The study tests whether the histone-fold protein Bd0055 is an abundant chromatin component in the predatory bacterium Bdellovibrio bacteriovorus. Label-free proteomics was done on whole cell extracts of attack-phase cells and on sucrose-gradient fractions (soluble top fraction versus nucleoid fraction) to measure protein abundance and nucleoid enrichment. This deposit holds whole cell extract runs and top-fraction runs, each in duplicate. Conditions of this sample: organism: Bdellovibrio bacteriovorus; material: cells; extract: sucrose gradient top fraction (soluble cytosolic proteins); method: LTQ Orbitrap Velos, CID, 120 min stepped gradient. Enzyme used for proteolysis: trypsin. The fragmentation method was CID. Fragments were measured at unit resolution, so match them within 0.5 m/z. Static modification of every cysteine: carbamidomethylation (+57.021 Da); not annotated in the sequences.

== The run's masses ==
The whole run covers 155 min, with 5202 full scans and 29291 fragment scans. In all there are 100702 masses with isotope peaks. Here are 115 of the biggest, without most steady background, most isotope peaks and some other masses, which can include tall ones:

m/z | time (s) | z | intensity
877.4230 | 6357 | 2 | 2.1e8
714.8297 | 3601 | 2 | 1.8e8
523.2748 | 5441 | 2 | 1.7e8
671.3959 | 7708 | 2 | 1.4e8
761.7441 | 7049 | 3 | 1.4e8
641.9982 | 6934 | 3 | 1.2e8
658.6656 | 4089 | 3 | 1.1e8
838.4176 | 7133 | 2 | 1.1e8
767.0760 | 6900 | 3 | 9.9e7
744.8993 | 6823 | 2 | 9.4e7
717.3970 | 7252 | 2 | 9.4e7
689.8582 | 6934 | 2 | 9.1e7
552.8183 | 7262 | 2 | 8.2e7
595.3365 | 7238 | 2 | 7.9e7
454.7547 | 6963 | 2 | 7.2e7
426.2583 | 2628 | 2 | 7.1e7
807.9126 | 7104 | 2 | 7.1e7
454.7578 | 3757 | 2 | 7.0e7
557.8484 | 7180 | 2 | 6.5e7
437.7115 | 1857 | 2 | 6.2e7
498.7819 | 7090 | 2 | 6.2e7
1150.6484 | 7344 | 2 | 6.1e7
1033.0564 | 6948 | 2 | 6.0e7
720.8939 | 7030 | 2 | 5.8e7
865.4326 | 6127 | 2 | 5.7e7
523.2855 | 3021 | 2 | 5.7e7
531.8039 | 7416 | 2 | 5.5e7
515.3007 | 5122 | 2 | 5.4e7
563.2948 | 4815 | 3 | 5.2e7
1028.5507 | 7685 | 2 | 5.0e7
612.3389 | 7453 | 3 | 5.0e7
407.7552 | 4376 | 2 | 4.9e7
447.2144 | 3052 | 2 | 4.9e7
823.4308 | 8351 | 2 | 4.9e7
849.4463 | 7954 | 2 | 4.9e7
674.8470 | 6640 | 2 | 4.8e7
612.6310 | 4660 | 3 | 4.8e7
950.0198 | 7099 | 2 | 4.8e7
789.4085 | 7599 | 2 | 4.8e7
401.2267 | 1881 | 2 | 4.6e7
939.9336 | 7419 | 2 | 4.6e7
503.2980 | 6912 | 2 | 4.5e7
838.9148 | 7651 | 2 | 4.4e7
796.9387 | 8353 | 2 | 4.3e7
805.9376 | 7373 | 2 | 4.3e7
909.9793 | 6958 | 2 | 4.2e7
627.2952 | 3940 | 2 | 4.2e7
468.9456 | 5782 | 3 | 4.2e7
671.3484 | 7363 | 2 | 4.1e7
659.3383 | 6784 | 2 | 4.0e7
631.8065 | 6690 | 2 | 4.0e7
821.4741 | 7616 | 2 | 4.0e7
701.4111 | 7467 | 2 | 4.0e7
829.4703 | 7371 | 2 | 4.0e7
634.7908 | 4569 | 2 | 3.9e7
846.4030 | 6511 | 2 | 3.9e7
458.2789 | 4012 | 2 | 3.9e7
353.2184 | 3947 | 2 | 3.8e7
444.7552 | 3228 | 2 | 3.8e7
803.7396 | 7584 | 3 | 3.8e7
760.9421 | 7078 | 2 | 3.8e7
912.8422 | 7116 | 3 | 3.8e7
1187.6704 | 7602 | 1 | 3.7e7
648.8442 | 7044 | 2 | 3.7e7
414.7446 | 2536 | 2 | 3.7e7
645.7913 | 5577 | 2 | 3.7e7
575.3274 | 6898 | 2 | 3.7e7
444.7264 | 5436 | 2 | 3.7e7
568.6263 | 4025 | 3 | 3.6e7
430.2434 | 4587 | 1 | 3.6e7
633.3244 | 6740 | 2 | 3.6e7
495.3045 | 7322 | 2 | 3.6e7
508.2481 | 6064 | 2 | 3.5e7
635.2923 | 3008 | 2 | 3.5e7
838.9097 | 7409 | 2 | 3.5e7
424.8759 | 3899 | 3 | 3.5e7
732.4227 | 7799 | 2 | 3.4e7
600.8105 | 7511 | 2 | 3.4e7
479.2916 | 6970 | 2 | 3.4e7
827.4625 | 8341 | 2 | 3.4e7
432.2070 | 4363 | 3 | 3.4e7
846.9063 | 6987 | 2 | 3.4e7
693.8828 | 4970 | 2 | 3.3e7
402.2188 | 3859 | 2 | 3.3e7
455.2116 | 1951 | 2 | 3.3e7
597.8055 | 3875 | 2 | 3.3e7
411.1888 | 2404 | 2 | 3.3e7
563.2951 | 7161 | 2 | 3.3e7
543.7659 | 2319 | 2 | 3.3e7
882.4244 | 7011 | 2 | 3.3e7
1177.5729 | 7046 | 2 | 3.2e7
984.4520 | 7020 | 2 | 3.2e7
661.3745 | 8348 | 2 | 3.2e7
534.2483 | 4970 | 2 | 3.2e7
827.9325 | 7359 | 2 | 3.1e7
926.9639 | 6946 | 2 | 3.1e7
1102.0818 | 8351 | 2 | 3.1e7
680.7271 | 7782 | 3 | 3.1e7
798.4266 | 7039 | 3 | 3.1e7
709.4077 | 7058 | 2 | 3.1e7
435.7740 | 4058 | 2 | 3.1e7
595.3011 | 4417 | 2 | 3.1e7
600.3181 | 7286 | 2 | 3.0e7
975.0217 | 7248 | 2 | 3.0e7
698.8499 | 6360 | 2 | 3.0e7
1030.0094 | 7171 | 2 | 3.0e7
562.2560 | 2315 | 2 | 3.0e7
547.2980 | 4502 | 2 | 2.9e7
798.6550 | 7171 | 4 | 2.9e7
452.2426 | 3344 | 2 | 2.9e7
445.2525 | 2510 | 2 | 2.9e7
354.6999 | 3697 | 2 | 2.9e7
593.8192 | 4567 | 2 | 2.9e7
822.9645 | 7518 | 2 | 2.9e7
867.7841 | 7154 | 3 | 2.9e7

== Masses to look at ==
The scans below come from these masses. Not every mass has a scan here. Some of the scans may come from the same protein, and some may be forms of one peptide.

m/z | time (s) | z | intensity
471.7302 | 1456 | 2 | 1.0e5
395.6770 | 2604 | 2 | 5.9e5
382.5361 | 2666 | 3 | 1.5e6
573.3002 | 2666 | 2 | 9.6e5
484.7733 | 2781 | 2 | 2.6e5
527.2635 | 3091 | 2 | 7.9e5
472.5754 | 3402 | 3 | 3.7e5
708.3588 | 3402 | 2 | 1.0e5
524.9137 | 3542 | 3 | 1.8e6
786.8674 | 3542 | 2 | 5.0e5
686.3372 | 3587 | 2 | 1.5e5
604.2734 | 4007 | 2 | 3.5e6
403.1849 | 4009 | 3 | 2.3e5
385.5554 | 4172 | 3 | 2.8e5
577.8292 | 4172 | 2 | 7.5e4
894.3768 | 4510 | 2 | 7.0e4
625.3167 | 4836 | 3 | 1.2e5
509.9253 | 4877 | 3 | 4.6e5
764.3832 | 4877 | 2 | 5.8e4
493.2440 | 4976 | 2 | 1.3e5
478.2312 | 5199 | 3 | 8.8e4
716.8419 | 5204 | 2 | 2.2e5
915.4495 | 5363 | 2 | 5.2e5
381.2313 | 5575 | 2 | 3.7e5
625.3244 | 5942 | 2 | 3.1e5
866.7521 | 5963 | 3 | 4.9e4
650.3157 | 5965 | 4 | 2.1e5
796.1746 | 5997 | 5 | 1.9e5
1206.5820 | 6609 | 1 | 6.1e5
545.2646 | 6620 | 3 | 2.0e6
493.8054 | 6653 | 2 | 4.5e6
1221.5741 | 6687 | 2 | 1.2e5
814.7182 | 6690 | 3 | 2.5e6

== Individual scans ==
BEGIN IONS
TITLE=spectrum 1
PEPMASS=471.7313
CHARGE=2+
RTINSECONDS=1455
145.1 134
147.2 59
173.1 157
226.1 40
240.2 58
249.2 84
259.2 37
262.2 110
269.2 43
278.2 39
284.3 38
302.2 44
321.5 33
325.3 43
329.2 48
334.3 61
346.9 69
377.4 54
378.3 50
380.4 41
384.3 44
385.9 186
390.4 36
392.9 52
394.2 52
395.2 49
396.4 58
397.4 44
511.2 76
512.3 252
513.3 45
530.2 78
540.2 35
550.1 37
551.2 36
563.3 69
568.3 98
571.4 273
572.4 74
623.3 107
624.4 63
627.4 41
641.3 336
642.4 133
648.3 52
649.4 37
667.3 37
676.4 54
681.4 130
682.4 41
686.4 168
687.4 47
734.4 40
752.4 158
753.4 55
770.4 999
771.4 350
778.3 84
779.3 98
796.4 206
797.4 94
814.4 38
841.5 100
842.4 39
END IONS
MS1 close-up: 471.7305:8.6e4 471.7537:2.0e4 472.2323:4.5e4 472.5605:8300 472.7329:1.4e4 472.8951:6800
Rank 1: TAEEHLDK
P(correct): 0.99
Protein: Biopterin-dependent aromatic amino acid hydroxylase family profile domain-containing protein (Bd3537, Q6MHK4)
Matched peaks: a2 145.1, y1 147.2, b2 173.1, y2 262.2, b3-H2O 284.3, b3 302.2, y6++ 385.9, y4 512.3, y4 isotope 513.3, a5 540.2, b5 568.3, y5-H2O 623.3, y5 641.3, y5 isotope 642.4, b6 681.4, b6 isotope 682.4, y6-H2O 752.4, y6 770.4, y6 isotope 771.4, b7-H2O 778.3, b7 796.4, b7 isotope 797.4, y7 841.5, y7 isotope 842.4

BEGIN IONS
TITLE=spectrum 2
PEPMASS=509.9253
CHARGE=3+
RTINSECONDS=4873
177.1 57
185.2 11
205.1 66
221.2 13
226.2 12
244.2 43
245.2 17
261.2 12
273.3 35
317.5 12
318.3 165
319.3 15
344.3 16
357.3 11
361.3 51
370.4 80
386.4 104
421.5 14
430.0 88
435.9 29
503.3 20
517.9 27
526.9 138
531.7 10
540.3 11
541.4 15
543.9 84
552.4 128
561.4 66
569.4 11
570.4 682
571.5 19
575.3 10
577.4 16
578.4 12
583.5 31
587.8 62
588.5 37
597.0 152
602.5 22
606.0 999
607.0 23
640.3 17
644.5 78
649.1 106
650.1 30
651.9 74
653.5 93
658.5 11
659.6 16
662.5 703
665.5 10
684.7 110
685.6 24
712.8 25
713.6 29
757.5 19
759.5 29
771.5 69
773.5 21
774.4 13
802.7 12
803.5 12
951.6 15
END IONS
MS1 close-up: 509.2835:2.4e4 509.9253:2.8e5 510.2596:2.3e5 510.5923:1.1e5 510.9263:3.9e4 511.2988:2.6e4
Rank 1: GFLASTPDVHPQMK
P(correct): 0.99
Protein: Acyl-coenzyme A dehydrogenase (Bd2174, Q6ML47)
Matched peaks: a2 177.1, b2 205.1, b3 318.3, y6++ 370.4, b8-H2O++ 386.4, y9-H2O++ 517.9, y9++ 526.9, y10++ 570.4, y11-H2O++ 597.0, y11++ 606.0, y12-H2O++ 653.5, y12++ 662.5, b8-H2O 771.5

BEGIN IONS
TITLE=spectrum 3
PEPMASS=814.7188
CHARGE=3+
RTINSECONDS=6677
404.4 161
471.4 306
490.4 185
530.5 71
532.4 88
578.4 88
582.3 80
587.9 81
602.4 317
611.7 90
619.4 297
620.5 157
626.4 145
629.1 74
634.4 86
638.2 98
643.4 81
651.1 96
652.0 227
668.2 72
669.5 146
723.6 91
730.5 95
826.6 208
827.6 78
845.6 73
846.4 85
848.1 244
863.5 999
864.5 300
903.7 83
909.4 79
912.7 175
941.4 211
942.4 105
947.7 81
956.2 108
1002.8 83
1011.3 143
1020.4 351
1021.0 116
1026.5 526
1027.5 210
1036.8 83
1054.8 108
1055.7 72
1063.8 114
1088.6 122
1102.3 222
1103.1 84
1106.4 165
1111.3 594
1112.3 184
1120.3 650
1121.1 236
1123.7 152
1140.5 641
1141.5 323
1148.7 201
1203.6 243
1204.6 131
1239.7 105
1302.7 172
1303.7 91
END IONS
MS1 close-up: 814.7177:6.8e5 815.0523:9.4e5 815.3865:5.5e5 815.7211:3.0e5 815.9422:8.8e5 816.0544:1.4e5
Rank 1: LRDQLAEDFDVNYDESQSIGK
P(correct): 0.99
Protein: Glycine--tRNA ligase (glyQS, Q6MNT9)
Matched peaks: y4 404.4, b8++ 471.4, y5 532.4, b10++ 602.4, y6 619.4, b5 626.4, b11++ 652.0, b7 826.6, b7 isotope 827.6, y8-NH3 846.4, b14++ 848.1, y8 863.5, y8 isotope 864.5, b15-H2O++ 903.7, y16++ 909.4, b15++ 912.7, b8 941.4, b8 isotope 942.4, b16++ 956.2, b17++ 1020.4, y9 1026.5, y9 isotope 1027.5, b18++ 1063.8, b9 1088.6, b19-H2O++ 1111.3, b19++ 1120.3, y10 1140.5, y10 isotope 1141.5, b20++ 1148.7, b10 1203.6, b10 isotope 1204.6, y11 1239.7, b11 1302.7, b11 isotope 1303.7

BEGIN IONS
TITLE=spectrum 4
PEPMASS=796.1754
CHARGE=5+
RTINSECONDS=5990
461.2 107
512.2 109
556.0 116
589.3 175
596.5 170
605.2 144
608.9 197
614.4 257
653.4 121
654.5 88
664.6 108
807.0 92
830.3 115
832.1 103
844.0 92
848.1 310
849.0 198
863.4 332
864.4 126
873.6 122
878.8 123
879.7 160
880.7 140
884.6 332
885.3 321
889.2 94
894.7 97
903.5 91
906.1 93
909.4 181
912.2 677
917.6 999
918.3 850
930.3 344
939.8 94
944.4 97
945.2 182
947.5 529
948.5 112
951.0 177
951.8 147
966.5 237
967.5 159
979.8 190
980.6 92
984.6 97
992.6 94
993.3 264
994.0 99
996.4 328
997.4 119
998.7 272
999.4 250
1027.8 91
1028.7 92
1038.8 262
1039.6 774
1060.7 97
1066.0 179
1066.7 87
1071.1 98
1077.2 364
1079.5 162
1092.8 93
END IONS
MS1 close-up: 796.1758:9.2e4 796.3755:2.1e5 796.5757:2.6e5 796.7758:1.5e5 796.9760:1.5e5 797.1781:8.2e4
Rank 1: THM[Oxidation]GPLEDSGSVVYLRPETAQGHFVNFQNCQQASR
P(correct): 0.95
Protein: Glycine--tRNA ligase (glyQS, Q6MNT9)
Matched peaks: y4 461.2, y5 589.3, b12++ 614.4, b6 653.4, y7 863.4, y7 isotope 864.4, y22+++ 884.6, y23+++ 917.6, b26+++ 947.5, b18++ 993.3, b27+++ 996.4, b29+++ 1077.2

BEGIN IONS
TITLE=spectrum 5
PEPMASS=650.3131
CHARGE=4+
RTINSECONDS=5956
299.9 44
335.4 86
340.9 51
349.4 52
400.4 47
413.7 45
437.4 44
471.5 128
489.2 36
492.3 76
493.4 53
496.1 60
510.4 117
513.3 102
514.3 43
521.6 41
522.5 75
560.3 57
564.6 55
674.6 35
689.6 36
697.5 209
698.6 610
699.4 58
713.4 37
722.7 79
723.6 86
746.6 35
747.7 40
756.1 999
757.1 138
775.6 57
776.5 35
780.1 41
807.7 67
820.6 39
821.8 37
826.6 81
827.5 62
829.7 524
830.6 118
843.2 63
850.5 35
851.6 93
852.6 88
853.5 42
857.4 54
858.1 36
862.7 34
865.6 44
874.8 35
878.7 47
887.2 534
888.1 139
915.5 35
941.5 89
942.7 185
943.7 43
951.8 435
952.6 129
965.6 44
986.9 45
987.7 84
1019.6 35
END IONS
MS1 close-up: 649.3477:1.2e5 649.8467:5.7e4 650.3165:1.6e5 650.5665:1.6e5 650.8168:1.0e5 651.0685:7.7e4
Against scan 3, the neutral mass is about 156.09 Da heavier. The peaks in common include that scan's b7, b8 and b8++. Shifted by that mass: scan 3's y4 to 560.3 (y5 here), y6 to 775.6 (y7 here), y8 to 1019.6 (y9 here).
Rank 1: LRDQLAEDFDVNYDESQSIGKR
P(correct): 0.99
Protein: Glycine--tRNA ligase (glyQS, Q6MNT9)
Matched peaks: b8++ 471.5, y9++ 510.4, b4 513.3, b4 isotope 514.3, y5 560.3, b6 697.5, y12++ 698.6, y13++ 756.1, y7 775.6, y7 isotope 776.5, b7 826.6, y14++ 829.7, y15++ 887.2, b8 941.5, y16-H2O++ 942.7, y16++ 951.8, y9 1019.6

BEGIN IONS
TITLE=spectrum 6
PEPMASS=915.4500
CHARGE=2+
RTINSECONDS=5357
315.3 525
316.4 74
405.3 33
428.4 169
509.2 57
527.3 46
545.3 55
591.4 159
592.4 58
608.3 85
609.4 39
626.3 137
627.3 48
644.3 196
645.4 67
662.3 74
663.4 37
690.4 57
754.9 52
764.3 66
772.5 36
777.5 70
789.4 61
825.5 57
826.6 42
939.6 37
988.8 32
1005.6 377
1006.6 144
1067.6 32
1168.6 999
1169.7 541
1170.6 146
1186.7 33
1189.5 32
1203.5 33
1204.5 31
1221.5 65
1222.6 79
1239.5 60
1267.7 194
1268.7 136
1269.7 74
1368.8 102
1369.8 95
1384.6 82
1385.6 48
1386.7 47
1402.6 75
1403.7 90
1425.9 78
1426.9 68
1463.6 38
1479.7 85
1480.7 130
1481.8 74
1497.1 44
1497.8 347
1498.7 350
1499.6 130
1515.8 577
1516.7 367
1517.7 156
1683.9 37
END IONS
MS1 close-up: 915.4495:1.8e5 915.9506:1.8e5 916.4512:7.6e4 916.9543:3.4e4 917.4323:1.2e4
Rank 1: STDTGTVYNNSVYIPAK
P(correct): 0.99
Protein: Uncharacterized protein (Bd3604, Q6MHE5)
Matched peaks: y3 315.3, b4 405.3, y4 428.4, b6-H2O 545.3, y5 591.4, y5 isotope 592.4, b7-H2O 644.3, b7-H2O isotope 645.4, b7 662.3, b7 isotope 663.4, y6 690.4, y7 777.5, b8 825.5, y9 1005.6, y9 isotope 1006.6, y10 1168.6, y10 isotope 1169.7, b12-H2O 1221.5, b12-NH3 1222.6, b12 1239.5, y11 1267.7, y11 isotope 1268.7, y12 1368.8, y12 isotope 1369.8, b13-H2O 1384.6, b13 1402.6, b14-H2O 1497.8, b14-NH3 1498.7, b14-NH3 isotope 1499.6, b14 1515.8, b14 isotope 1516.7, b16 1683.9

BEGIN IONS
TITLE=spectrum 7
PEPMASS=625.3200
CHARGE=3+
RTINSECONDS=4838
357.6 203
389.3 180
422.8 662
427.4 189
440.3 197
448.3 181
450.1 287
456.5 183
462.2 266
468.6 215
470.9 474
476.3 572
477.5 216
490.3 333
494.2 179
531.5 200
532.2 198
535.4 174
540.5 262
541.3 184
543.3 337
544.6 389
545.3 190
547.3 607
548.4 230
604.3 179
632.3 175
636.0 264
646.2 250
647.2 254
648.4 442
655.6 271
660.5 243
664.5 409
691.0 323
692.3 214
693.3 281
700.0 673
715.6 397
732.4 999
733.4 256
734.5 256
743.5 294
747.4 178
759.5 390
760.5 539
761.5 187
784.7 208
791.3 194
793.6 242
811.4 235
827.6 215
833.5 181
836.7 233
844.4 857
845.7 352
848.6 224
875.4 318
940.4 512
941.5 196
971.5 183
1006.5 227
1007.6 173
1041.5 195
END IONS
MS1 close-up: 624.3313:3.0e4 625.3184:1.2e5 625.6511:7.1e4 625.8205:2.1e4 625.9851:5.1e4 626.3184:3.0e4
Rank 1: SPSIAHFAETTQGASTIR
P(correct): 0.99
Protein: ABC-type multidrug transporter with fused ATPase and permease domains (Bd2543, Q6MK68)
Matched peaks: y3 389.3, b9++ 470.9, y4 476.3, y4 isotope 477.5, y10++ 532.2, y5 547.3, y5 isotope 548.4, y6 604.3, b12++ 636.0, b13++ 664.5, b14++ 700.0, y7 732.4, y7 isotope 733.4, b15++ 743.5, b8 811.4, y8 833.5, b9 940.4, b9 isotope 941.5, b10 1041.5

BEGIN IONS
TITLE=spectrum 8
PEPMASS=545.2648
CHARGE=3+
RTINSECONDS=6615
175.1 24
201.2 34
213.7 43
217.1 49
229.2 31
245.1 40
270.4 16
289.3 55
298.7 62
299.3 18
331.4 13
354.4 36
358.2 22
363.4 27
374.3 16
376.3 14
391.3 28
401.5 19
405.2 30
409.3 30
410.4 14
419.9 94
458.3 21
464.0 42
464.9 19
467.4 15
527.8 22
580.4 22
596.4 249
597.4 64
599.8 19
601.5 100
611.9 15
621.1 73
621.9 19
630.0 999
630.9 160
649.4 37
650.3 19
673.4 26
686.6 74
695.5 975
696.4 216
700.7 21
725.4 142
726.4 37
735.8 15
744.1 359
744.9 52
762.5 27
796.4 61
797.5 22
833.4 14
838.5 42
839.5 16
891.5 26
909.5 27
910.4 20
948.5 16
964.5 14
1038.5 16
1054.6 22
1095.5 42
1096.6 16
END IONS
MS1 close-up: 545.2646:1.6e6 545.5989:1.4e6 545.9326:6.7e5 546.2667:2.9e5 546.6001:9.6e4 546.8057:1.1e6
Rank 1: FPMGFSELEGIHNR
P(correct): 0.99
Protein: Glycine--tRNA ligase (glyQS, Q6MNT9)
Matched peaks: y1 175.1, y3++ 213.7, b2 245.1, y2 289.3, y5++ 298.7, b3-H2O 358.2, y3-NH3 409.3, y7++ 419.9, y9++ 527.8, b5 580.4, y5 596.4, y5 isotope 597.4, y10++ 601.5, y11++ 630.0, b6-H2O 649.4, b6-H2O isotope 650.3, b12++ 673.4, y12++ 695.5, y6 725.4, y6 isotope 726.4, y13++ 744.1, b7 796.4, b7 isotope 797.5, y7 838.5, y7 isotope 839.5, b8-H2O 891.5, b8 909.5, b9 1038.5, y9 1054.6, b10 1095.5, b10 isotope 1096.6

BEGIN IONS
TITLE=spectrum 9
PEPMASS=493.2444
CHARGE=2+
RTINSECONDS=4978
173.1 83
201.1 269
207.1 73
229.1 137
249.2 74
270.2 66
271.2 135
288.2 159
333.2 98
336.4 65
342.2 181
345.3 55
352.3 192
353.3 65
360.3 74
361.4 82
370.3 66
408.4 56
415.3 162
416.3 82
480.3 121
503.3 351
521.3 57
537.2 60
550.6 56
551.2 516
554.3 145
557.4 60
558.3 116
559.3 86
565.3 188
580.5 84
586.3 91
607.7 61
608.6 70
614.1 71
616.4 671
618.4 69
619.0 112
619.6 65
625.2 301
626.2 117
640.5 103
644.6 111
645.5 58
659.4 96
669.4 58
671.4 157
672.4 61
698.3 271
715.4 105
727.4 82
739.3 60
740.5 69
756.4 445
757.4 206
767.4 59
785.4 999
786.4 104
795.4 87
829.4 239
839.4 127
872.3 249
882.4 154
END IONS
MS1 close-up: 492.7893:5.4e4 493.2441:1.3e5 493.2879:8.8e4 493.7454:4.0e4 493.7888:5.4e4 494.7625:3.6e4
Rank 1: LSSFAM[Oxidation]WK
P(correct): 0.70
Competing matches: ISSFAM[Oxidation]WK, probability 0.25
These differ only by I and L, which have the same mass.
Protein: D-Ala-D-Ala carboxypeptidase 3 (S13) family (dacB, Q6MIC0)
Matched peaks for the leading candidate: a2 173.1, b2 201.1, b3-H2O 270.2, b3 288.2, y2 333.2, y3 480.3, y4 551.2, y5 698.3, y6-H2O 767.4, y6 785.4, y6 isotope 786.4, b7 839.4, y7 872.3

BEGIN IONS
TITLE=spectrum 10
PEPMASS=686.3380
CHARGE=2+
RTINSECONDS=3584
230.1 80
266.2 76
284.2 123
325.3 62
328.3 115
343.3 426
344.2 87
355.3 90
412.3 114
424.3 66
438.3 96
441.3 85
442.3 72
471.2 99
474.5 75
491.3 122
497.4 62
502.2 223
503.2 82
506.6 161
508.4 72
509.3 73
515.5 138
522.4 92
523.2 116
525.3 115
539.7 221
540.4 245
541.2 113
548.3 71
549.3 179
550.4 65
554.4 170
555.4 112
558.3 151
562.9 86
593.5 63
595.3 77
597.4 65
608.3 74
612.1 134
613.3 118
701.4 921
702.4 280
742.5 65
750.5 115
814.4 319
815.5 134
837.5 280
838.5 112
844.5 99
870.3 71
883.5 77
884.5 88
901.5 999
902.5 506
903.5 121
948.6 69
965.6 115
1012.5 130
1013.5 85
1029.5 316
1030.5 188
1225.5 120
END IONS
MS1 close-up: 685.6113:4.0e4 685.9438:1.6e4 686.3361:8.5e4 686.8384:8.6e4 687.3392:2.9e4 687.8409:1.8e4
Rank 1: NDLQSIAQM[Oxidation]AHK
P(correct): 0.99
Protein: HPt domain-containing protein (Bd0301, Q6MR00)
Matched peaks: b2 230.1, y2-H2O 266.2, y2 284.2, b3-H2O 325.3, b3 343.3, y3 355.3, b4 471.2, y4 502.2, y4 isotope 503.2, y9++ 515.5, b5 558.3, y6 701.4, y6 isotope 702.4, b7 742.5, y7 814.4, y7 isotope 815.5, b8 870.3, y8-H2O 883.5, y8-NH3 884.5, y8 901.5, y8 isotope 902.5, y9-NH3 1012.5, y9-NH3 isotope 1013.5, y9 1029.5, y9 isotope 1030.5, b11 1225.5

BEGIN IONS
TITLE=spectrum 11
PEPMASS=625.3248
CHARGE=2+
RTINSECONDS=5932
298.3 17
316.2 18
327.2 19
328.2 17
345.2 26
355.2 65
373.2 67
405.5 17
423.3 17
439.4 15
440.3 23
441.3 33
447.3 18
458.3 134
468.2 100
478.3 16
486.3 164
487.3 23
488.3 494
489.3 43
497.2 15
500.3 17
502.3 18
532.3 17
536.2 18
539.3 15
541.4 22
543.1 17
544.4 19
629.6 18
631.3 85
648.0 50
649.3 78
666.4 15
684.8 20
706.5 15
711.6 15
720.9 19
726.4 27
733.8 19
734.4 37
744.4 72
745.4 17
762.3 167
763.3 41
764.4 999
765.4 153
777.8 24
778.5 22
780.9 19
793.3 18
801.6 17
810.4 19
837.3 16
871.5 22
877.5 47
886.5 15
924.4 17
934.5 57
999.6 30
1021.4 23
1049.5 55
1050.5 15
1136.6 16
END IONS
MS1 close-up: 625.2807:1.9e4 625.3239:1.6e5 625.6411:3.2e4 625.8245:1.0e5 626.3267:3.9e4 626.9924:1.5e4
Rank 1: LSDGIYLPTDR
P(correct): 0.99
Protein: Acyl-coenzyme A dehydrogenase (Bd2174, Q6ML47)
Matched peaks: a4 345.2, b4-H2O 355.2, a5 458.3, b5-H2O or y8++ 468.2, b5 486.3, b5 isotope 487.3, y4 488.3, y4 isotope 489.3, b6-H2O 631.3, b6 649.3, a7 734.4, b7-H2O 744.4, b7-H2O isotope 745.4, b7 762.3, b7 isotope 763.3, y6 764.4, y6 isotope 765.4, y7 877.5, y8 934.5, y9 1049.5, y9 isotope 1050.5

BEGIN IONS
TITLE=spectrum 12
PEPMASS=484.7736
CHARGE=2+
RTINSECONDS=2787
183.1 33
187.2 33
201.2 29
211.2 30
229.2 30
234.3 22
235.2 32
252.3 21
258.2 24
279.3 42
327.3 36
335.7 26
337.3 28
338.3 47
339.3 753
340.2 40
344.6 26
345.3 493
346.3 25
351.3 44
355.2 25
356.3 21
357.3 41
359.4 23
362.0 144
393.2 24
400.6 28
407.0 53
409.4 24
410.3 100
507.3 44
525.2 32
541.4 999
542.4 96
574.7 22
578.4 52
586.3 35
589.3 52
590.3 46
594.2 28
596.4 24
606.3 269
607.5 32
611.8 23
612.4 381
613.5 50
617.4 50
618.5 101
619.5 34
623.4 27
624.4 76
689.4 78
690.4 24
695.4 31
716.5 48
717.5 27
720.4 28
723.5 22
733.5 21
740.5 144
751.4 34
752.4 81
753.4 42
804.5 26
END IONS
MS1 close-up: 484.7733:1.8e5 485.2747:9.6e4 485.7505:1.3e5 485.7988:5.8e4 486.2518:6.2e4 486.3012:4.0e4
Rank 1: EVQAPVPTK
P(correct): 0.99
Protein: Uncharacterized protein (Bd2195, Q6ML27)
Matched peaks: a2 201.2, b2-H2O 211.2, b2 229.2, b3-H2O 339.3, y3 345.3, b3 357.3, y7-H2O++ 362.0, b4-H2O 410.3, b5-H2O 507.3, b5 525.2, y5 541.4, y5 isotope 542.4, b6-H2O 606.3, y6 612.4, y6 isotope 613.5, b6 624.4, y7-NH3 723.5, y7 740.5, b8-H2O 804.5

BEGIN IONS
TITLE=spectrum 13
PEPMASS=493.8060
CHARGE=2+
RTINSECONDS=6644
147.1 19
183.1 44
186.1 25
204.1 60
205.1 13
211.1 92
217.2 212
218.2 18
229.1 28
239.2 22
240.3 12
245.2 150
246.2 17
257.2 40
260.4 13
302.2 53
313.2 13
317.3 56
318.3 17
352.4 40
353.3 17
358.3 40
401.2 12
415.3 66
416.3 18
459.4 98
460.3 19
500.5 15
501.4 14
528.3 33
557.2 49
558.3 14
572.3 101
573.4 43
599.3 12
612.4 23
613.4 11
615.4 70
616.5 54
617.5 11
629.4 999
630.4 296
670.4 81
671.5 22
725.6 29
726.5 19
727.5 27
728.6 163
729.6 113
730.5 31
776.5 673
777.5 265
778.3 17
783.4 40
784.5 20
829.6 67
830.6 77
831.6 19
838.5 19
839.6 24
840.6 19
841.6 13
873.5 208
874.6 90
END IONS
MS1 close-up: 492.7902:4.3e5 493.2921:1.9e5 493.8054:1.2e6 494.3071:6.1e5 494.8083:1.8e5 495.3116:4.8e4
Rank 1: IPFGIAAIGK
P(correct): 0.99
Protein: Glycine--tRNA ligase (glyQS, Q6MNT9)
Matched peaks: a2 183.1, y2-H2O 186.1, y2 204.1, b2 211.1, y3 317.3, b3 358.3, b4 415.3, b4 isotope 416.3, y5 459.4, y5 isotope 460.3, b5 528.3, y6 572.3, y6 isotope 573.4, y7-NH3 612.4, y7-NH3 isotope 613.4, y7 629.4, y7 isotope 630.4, b7 670.4, b7 isotope 671.5, y8 776.5, y8 isotope 777.5, b8 783.4, b8 isotope 784.5, y9 873.5, y9 isotope 874.6

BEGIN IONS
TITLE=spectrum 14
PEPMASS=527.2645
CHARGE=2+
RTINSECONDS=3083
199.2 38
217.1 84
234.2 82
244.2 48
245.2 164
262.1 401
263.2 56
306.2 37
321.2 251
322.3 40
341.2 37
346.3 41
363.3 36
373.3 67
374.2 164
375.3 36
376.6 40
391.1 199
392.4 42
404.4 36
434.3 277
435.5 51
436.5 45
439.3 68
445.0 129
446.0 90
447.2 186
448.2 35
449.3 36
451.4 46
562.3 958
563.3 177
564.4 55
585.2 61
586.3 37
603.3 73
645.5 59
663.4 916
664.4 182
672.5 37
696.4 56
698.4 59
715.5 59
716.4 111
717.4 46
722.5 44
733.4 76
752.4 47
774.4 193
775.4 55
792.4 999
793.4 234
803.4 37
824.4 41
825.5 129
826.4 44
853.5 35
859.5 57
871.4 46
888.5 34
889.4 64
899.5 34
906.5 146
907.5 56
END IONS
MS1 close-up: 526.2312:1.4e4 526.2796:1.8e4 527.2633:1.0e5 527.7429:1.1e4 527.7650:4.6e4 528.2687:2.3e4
Rank 1: FNETGALSSK
P(correct): 0.99
Protein: Uncharacterized protein (Bd3604, Q6MHE5)
Matched peaks: y2-NH3 217.1, y2 or a2 234.2, b2-H2O 244.2, b2-NH3 245.2, b2 262.1, y3 321.2, a3 363.3, b3-H2O 373.3, b3-NH3 374.2, b3-NH3 isotope 375.3, b3 391.1, y4 434.3, y4 isotope 435.5, y6 562.3, y6 isotope 563.3, b6-NH3 603.3, y7-H2O 645.5, y7 663.4, y7 isotope 664.4, b7-NH3 716.4, b7-NH3 isotope 717.4, b7 733.4, y8-H2O 774.4, y8 792.4, y8 isotope 793.4, b8-NH3 803.4, y9-H2O 888.5, y9 906.5, b9 907.5

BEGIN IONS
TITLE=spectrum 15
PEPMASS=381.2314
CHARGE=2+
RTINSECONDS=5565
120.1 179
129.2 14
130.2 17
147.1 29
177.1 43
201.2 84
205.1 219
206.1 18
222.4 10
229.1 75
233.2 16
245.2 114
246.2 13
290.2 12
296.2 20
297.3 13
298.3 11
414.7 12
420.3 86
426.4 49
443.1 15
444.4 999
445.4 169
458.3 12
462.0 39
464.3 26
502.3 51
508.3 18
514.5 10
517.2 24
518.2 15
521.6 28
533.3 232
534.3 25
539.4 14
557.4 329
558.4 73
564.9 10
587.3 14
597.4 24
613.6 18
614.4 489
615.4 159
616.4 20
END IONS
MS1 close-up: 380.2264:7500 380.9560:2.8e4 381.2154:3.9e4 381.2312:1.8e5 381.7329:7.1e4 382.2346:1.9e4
Rank 1: FGLPSIK
P(correct): 0.98
Protein: Uncharacterized protein (Bd3604, Q6MHE5)
Matched peaks: y1 147.1, a2 177.1, b2 205.1, y4-H2O 426.4, y4 444.4, y4 isotope 445.4, b5 502.3, y5 557.4, y5 isotope 558.4, y6 614.4, b6 615.4, b6 isotope 616.4

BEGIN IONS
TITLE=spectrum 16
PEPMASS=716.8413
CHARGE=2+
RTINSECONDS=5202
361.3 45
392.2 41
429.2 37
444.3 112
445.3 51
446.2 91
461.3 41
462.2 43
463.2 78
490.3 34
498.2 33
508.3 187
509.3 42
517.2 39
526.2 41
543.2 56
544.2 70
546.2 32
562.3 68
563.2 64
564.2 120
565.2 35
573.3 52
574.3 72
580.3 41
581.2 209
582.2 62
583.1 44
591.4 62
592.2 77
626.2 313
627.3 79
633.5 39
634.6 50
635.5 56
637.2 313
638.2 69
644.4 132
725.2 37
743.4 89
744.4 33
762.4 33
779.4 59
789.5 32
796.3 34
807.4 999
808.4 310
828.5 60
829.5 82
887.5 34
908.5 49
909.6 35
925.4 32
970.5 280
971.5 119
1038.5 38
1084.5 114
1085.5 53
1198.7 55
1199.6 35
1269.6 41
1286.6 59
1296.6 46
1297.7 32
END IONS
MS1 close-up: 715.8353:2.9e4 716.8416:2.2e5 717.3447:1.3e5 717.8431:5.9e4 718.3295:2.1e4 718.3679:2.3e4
Rank 1: FSNNYVAEM[Oxidation]LTK
P(correct): 0.99
Protein: D-Ala-D-Ala carboxypeptidase 3 (S13) family (dacB, Q6MIC0)
Matched peaks: y3 361.3, b4-NH3 446.2, b4 463.2, y4-H2O 490.3, y4 508.3, y4 isotope 509.3, b5 626.2, b5 isotope 627.3, y5 637.2, y5 isotope 638.2, b7-NH3 779.4, y7-H2O 789.5, b7 796.3, y7 807.4, y7 isotope 808.4, b8-NH3 908.5, b8-NH3 isotope 909.6, b8 925.4, y8 970.5, y8 isotope 971.5, y9 1084.5, y9 isotope 1085.5, b11-NH3 1269.6, b11 1286.6

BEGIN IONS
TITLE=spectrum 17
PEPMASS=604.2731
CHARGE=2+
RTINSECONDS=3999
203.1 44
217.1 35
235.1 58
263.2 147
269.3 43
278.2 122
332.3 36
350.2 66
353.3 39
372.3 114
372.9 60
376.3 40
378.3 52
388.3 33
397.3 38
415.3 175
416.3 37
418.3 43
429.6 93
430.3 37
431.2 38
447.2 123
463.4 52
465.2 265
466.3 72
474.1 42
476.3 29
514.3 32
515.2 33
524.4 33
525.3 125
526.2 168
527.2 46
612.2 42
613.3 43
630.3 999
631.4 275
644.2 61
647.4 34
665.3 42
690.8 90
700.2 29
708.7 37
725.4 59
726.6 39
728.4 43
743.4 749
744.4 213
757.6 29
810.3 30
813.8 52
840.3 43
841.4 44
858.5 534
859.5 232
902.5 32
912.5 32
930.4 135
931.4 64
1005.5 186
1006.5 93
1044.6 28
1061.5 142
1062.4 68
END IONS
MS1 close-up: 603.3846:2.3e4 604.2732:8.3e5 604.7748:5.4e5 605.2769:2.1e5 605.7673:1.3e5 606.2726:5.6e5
Rank 1: SDFDLSQHMK
P(correct): 0.99
Protein: Glycine--tRNA ligase (glyQS, Q6MNT9)
Matched peaks: b2 203.1, y2 278.2, b3-H2O 332.3, b3 350.2, y6++ 372.3, y3 415.3, y3 isotope 416.3, b4-H2O 447.2, b4 465.2, b4 isotope 466.3, y4-H2O 525.3, y4-NH3 526.2, y4-NH3 isotope 527.2, y5-H2O 612.2, y5-NH3 613.3, y5 630.3, y5 isotope 631.4, b6-H2O 647.4, b6 665.3, y6-H2O 725.4, y6 743.4, y6 isotope 744.4, y7-NH3 841.4, y7 858.5, y7 isotope 859.5, b8-H2O 912.5, b8 930.4, b8 isotope 931.4, y8 1005.5, y8 isotope 1006.5, b9 1061.5, b9 isotope 1062.4

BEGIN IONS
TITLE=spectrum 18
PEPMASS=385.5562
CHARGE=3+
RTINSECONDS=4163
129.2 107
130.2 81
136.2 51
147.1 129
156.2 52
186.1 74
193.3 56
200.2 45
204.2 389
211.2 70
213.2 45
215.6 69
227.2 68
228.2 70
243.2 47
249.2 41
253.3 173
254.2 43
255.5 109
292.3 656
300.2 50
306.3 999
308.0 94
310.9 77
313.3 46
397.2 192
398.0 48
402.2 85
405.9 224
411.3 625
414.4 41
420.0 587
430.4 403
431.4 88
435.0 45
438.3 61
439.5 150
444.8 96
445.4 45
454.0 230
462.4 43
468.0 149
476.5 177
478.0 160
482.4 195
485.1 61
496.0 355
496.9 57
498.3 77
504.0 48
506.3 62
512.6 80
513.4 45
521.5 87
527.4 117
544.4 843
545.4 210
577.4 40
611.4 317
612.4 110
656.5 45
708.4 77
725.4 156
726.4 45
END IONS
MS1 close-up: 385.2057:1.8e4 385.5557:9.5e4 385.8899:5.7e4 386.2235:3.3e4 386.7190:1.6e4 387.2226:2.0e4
Rank 1: LRDPENLLGK
P(correct): 0.99
Protein: Acyl-coenzyme A dehydrogenase (Bd2174, Q6ML47)
Matched peaks: y1-H2O 129.2, y1 147.1, y2-H2O 186.1, y2 204.2, b2-NH3 253.3, b5++ 306.3, b7++ 420.0, y4 430.4, y4 isotope 431.4, b8++ 476.5, b4 482.4, b9-H2O++ 496.0, y9++ 521.5, y5-NH3 527.4, y5 544.4, y5 isotope 545.4, b5 611.4, b5 isotope 612.4, y6-NH3 656.5, b6-NH3 708.4, b6 725.4, b6 isotope 726.4

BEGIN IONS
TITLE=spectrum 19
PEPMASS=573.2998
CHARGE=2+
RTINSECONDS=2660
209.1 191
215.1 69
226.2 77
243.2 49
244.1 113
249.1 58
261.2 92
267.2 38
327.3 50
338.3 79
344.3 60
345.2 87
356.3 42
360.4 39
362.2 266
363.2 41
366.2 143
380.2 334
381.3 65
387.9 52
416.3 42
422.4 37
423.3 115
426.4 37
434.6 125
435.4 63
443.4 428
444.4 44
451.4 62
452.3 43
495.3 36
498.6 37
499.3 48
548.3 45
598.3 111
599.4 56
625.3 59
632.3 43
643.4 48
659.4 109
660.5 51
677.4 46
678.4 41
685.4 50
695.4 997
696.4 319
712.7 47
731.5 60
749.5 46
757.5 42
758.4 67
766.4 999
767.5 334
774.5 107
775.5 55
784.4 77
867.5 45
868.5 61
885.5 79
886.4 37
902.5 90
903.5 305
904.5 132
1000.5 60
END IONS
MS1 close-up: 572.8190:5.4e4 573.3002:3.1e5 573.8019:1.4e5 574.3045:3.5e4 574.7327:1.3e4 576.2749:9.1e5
Rank 1: LEHAFSVTNK
P(correct): 0.99
Protein: Acyl-coenzyme A dehydrogenase (Bd2174, Q6ML47)
Matched peaks: a2 215.1, y2-NH3 244.1, y2 261.2, y3-H2O 344.3, y3-NH3 345.2, y3 or b3-H2O 362.2, b3 380.2, b3 isotope 381.3, a4 423.3, b8++ or y8-H2O++ 443.4, b4 451.4, y5 548.3, b5 598.3, b5 isotope 599.4, y6-H2O 677.4, b6 685.4, y6 695.4, y6 isotope 696.4, y7-NH3 749.5, y7 766.4, y7 isotope 767.5, b7 784.4, b8-H2O 867.5, y8 903.5, y8 isotope 904.5

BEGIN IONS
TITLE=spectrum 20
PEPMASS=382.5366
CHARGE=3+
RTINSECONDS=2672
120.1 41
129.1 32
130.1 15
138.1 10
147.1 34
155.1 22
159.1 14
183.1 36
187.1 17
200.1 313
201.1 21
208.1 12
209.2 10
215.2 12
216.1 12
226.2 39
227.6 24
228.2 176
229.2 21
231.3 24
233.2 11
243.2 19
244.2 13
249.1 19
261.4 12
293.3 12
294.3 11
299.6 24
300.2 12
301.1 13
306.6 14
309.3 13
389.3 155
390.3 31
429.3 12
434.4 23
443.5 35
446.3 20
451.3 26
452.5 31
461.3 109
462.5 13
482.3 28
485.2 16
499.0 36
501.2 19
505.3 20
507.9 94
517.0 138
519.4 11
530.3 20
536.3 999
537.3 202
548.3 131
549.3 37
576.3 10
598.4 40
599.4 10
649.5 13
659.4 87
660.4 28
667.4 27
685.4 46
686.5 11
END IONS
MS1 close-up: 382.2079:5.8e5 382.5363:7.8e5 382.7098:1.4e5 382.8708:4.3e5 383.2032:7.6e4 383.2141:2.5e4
Same neutral mass as scan 19, at another charge and at about the same time. Recurring here: scan 19's b4, b5, b6 and y5.
Rank 1: LEHAFSVTNK
P(correct): 0.99
Protein: Acyl-coenzyme A dehydrogenase (Bd2174, Q6ML47)
Matched peaks: Imm-F 120.1, y1-H2O 129.1, y1 147.1, y4++ 231.3, b4 451.3, y8++ 452.5, y4 461.3, y4 isotope 462.5, y9-H2O++ 507.9, y9++ 517.0, y5-H2O 530.3, y5 548.3, y5 isotope 549.3, b5 598.4, b5 isotope 599.4, b6-H2O 667.4, b6 685.4, b6 isotope 686.5

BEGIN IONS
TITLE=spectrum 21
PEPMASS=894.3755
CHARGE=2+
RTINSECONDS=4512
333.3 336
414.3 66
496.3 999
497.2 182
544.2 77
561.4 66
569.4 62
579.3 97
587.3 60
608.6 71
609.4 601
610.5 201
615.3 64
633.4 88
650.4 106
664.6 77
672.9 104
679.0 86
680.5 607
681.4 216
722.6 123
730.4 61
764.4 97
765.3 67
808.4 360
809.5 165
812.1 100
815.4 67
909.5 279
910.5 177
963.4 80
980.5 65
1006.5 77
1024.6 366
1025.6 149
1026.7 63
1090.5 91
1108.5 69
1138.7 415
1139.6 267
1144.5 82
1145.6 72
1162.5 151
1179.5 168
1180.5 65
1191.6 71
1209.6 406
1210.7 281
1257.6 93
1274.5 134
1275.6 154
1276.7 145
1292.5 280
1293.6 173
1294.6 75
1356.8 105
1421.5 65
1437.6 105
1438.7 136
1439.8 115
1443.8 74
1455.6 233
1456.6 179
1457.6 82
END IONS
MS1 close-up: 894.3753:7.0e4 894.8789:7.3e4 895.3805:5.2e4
Rank 1: DNDSM[Oxidation]ANDTQALYSAR
P(correct): 0.99
Protein: Uncharacterized protein (Bd3604, Q6MHE5)
Matched peaks: y3 333.3, b4-H2O 414.3, y4 496.3, y4 isotope 497.2, b5 579.3, y5 609.4, y5 isotope 610.5, b6 650.4, y12++ 679.0, y6 680.5, y6 isotope 681.4, y13++ 722.6, b7 764.4, y7 808.4, y7 isotope 809.5, y8 909.5, y8 isotope 910.5, b9-NH3 963.4, b9 980.5, y9-H2O 1006.5, y9 1024.6, y9 isotope 1025.6, b10-H2O 1090.5, b10 1108.5, y10 1138.7, y10 isotope 1139.6, b11-NH3 1162.5, b11 1179.5, b11 isotope 1180.5, y11-H2O 1191.6, y11 1209.6, y11 isotope 1210.7, b12-H2O 1274.5, b12-NH3 1275.6, b12-NH3 isotope 1276.7, b12 1292.5, b12 isotope 1293.6, y12 1356.8, b13-H2O 1437.6, b13-NH3 1438.7, b13-NH3 isotope 1439.8, y13 1443.8, b13 1455.6, b13 isotope 1456.6

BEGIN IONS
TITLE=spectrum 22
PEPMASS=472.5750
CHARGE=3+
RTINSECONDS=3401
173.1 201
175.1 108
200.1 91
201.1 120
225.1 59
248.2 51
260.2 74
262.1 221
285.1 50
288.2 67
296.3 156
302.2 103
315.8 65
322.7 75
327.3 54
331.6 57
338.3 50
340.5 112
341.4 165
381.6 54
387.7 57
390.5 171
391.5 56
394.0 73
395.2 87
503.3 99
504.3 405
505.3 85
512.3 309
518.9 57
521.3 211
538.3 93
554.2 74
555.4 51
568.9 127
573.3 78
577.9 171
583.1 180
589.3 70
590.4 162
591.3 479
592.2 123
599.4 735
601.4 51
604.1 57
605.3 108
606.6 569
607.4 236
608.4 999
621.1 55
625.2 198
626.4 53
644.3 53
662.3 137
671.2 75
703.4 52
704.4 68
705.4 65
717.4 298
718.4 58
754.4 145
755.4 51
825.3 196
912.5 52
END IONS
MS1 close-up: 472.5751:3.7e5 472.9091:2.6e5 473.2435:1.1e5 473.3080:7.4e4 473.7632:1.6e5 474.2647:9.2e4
Rank 1: SISHISEASELSR
P(correct): 0.99
Protein: Biopterin-dependent aromatic amino acid hydroxylase family profile domain-containing protein (Bd3537, Q6MHK4)
Matched peaks: a2 173.1, y1 175.1, b2 201.1, a3 260.2, y2 262.1, b3 288.2, y5++ 296.3, y6++ 331.6, y4 504.3, y4 isotope 505.3, b10-H2O++ 512.3, b10++ 521.3, b5 538.3, b11-H2O++ 568.9, y5-H2O 573.3, b11++ 577.9, y5 591.3, y5 isotope 592.2, y11-H2O++ 599.4, y11++ 608.4, b6 625.2, b6 isotope 626.4, y6-H2O 644.3, y6 662.3, b7 754.4, b7 isotope 755.4, b8 825.3, b9 912.5

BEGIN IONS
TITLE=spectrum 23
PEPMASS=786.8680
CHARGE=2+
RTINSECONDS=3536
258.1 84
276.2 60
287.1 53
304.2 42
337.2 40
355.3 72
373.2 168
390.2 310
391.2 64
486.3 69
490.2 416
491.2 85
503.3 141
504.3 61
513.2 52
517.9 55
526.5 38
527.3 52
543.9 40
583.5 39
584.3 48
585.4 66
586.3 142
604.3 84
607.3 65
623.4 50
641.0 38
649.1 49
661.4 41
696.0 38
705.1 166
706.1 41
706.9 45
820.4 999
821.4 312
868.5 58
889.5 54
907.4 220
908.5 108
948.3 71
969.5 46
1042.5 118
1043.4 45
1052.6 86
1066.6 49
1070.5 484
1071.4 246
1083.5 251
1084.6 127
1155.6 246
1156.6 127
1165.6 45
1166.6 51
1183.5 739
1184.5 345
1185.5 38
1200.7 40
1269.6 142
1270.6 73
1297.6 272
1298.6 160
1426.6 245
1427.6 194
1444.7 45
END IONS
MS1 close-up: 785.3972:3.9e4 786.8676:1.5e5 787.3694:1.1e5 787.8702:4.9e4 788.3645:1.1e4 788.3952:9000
Rank 1: FRADNTDSYINEK
P(correct): 0.99
Protein: Glycine--tRNA ligase (glyQS, Q6MNT9)
Matched peaks: y2-H2O 258.1, b2-NH3 287.1, b2 304.2, y3-NH3 373.2, y3 390.2, y3 isotope 391.2, y4-NH3 486.3, b4 490.2, b4 isotope 491.2, y4 503.3, y4 isotope 504.3, b5-H2O 586.3, b5 604.3, b7 820.4, b7 isotope 821.4, y7 868.5, b8 907.4, b8 isotope 908.5, y8 969.5, a9 1042.5, b9 1070.5, b9 isotope 1071.4, y9 1083.5, y9 isotope 1084.6, a10 1155.6, b10-H2O 1165.6, b10-NH3 1166.6, b10 1183.5, b10 isotope 1184.5, y11 1269.6, y11 isotope 1270.6, b11 1297.6, b11 isotope 1298.6, b12 1426.6, b12 isotope 1427.6

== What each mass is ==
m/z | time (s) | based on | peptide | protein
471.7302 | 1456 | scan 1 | TAEEHLDK | Biopterin-dependent aromatic amino acid hydroxylase family profile domain-containing protein (Q6MHK4)
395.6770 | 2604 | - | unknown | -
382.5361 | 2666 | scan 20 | LEHAFSVTNK | Acyl-coenzyme A dehydrogenase (Q6ML47)
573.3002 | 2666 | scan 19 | LEHAFSVTNK | Acyl-coenzyme A dehydrogenase (Q6ML47)
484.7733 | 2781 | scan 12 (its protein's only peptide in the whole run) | EVQAPVPTK | Uncharacterized protein (Q6ML27) (rests on one peptide)
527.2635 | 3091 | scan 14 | FNETGALSSK | Uncharacterized protein (Q6MHE5)
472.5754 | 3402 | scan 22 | SISHISEASELSR | Biopterin-dependent aromatic amino acid hydroxylase family profile domain-containing protein (Q6MHK4)
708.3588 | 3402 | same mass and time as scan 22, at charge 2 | SISHISEASELSR | Biopterin-dependent aromatic amino acid hydroxylase family profile domain-containing protein (Q6MHK4)
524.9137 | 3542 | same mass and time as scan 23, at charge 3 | FRADNTDSYINEK | glyQS
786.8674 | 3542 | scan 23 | FRADNTDSYINEK | glyQS
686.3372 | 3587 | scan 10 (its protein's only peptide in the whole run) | NDLQSIAQM[Oxidation]AHK | HPt domain-containing protein (Q6MR00) (rests on one peptide)
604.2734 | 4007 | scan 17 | SDFDLSQHMK | glyQS
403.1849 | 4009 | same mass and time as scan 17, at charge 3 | SDFDLSQHMK | glyQS
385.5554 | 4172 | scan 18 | LRDPENLLGK | Acyl-coenzyme A dehydrogenase (Q6ML47)
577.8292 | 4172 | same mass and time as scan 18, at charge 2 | LRDPENLLGK | Acyl-coenzyme A dehydrogenase (Q6ML47)
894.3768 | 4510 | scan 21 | DNDSM[Oxidation]ANDTQALYSAR | Uncharacterized protein (Q6MHE5)
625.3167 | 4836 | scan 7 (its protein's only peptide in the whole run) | SPSIAHFAETTQGASTIR | ABC-type multidrug transporter with fused ATPase and permease domains (Q6MK68) (rests on one peptide)
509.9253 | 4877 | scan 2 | GFLASTPDVHPQMK | Acyl-coenzyme A dehydrogenase (Q6ML47)
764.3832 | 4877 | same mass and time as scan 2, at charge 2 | GFLASTPDVHPQMK | Acyl-coenzyme A dehydrogenase (Q6ML47)
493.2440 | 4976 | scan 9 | LSSFAM[Oxidation]WK (I or L uncertain) | dacB
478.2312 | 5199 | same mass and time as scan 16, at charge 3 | FSNNYVAEM[Oxidation]LTK | dacB
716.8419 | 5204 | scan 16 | FSNNYVAEM[Oxidation]LTK | dacB
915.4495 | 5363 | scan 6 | STDTGTVYNNSVYIPAK | Uncharacterized protein (Q6MHE5)
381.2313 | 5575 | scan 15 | FGLPSIK | Uncharacterized protein (Q6MHE5)
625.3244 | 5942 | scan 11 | LSDGIYLPTDR | Acyl-coenzyme A dehydrogenase (Q6ML47)
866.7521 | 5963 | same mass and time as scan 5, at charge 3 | LRDQLAEDFDVNYDESQSIGKR | glyQS
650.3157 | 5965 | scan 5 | LRDQLAEDFDVNYDESQSIGKR | glyQS
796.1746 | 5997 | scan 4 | THM[Oxidation]GPLEDSGSVVYLRPETAQGHFVNFQNCQQASR | glyQS
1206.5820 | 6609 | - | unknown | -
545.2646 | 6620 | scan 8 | FPMGFSELEGIHNR | glyQS
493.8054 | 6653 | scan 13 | IPFGIAAIGK | glyQS
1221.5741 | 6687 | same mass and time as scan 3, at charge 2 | LRDQLAEDFDVNYDESQSIGK | glyQS
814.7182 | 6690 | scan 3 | LRDQLAEDFDVNYDESQSIGK | glyQS

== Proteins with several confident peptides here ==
- Scans 1 and 22: 2 peptides of Biopterin-dependent aromatic amino acid hydroxylase family profile domain-containing protein (Bd3537, Q6MHK4). These scans cover residues 183-190 and 194-206 of its 580 residues.
- Scans 2, 11, 18, 19 and 20: 4 peptides of Acyl-coenzyme A dehydrogenase (Bd2174, Q6ML47). These scans cover residues 303-312, 570-583, 721-731 and 738-747 of its 816 residues.
- Scans 3, 4, 5, 8, 13, 17 and 23: 7 peptides of Glycine--tRNA ligase (glyQS, Q6MNT9). These scans cover residues 100-112, 134-168, 171-180, 259-282 and 369-390 of its 446 residues.
- Scans 6, 14, 15 and 21: 4 peptides of Uncharacterized protein (Bd3604, Q6MHE5). These scans cover residues 156-165, 172-188, 212-218 and 361-376 of its 402 residues.
- Scans 9 and 16: 2 peptides of D-Ala-D-Ala carboxypeptidase 3 (S13) family (dacB, Q6MIC0). These scans cover residues 276-287 and 335-342 of its 436 residues.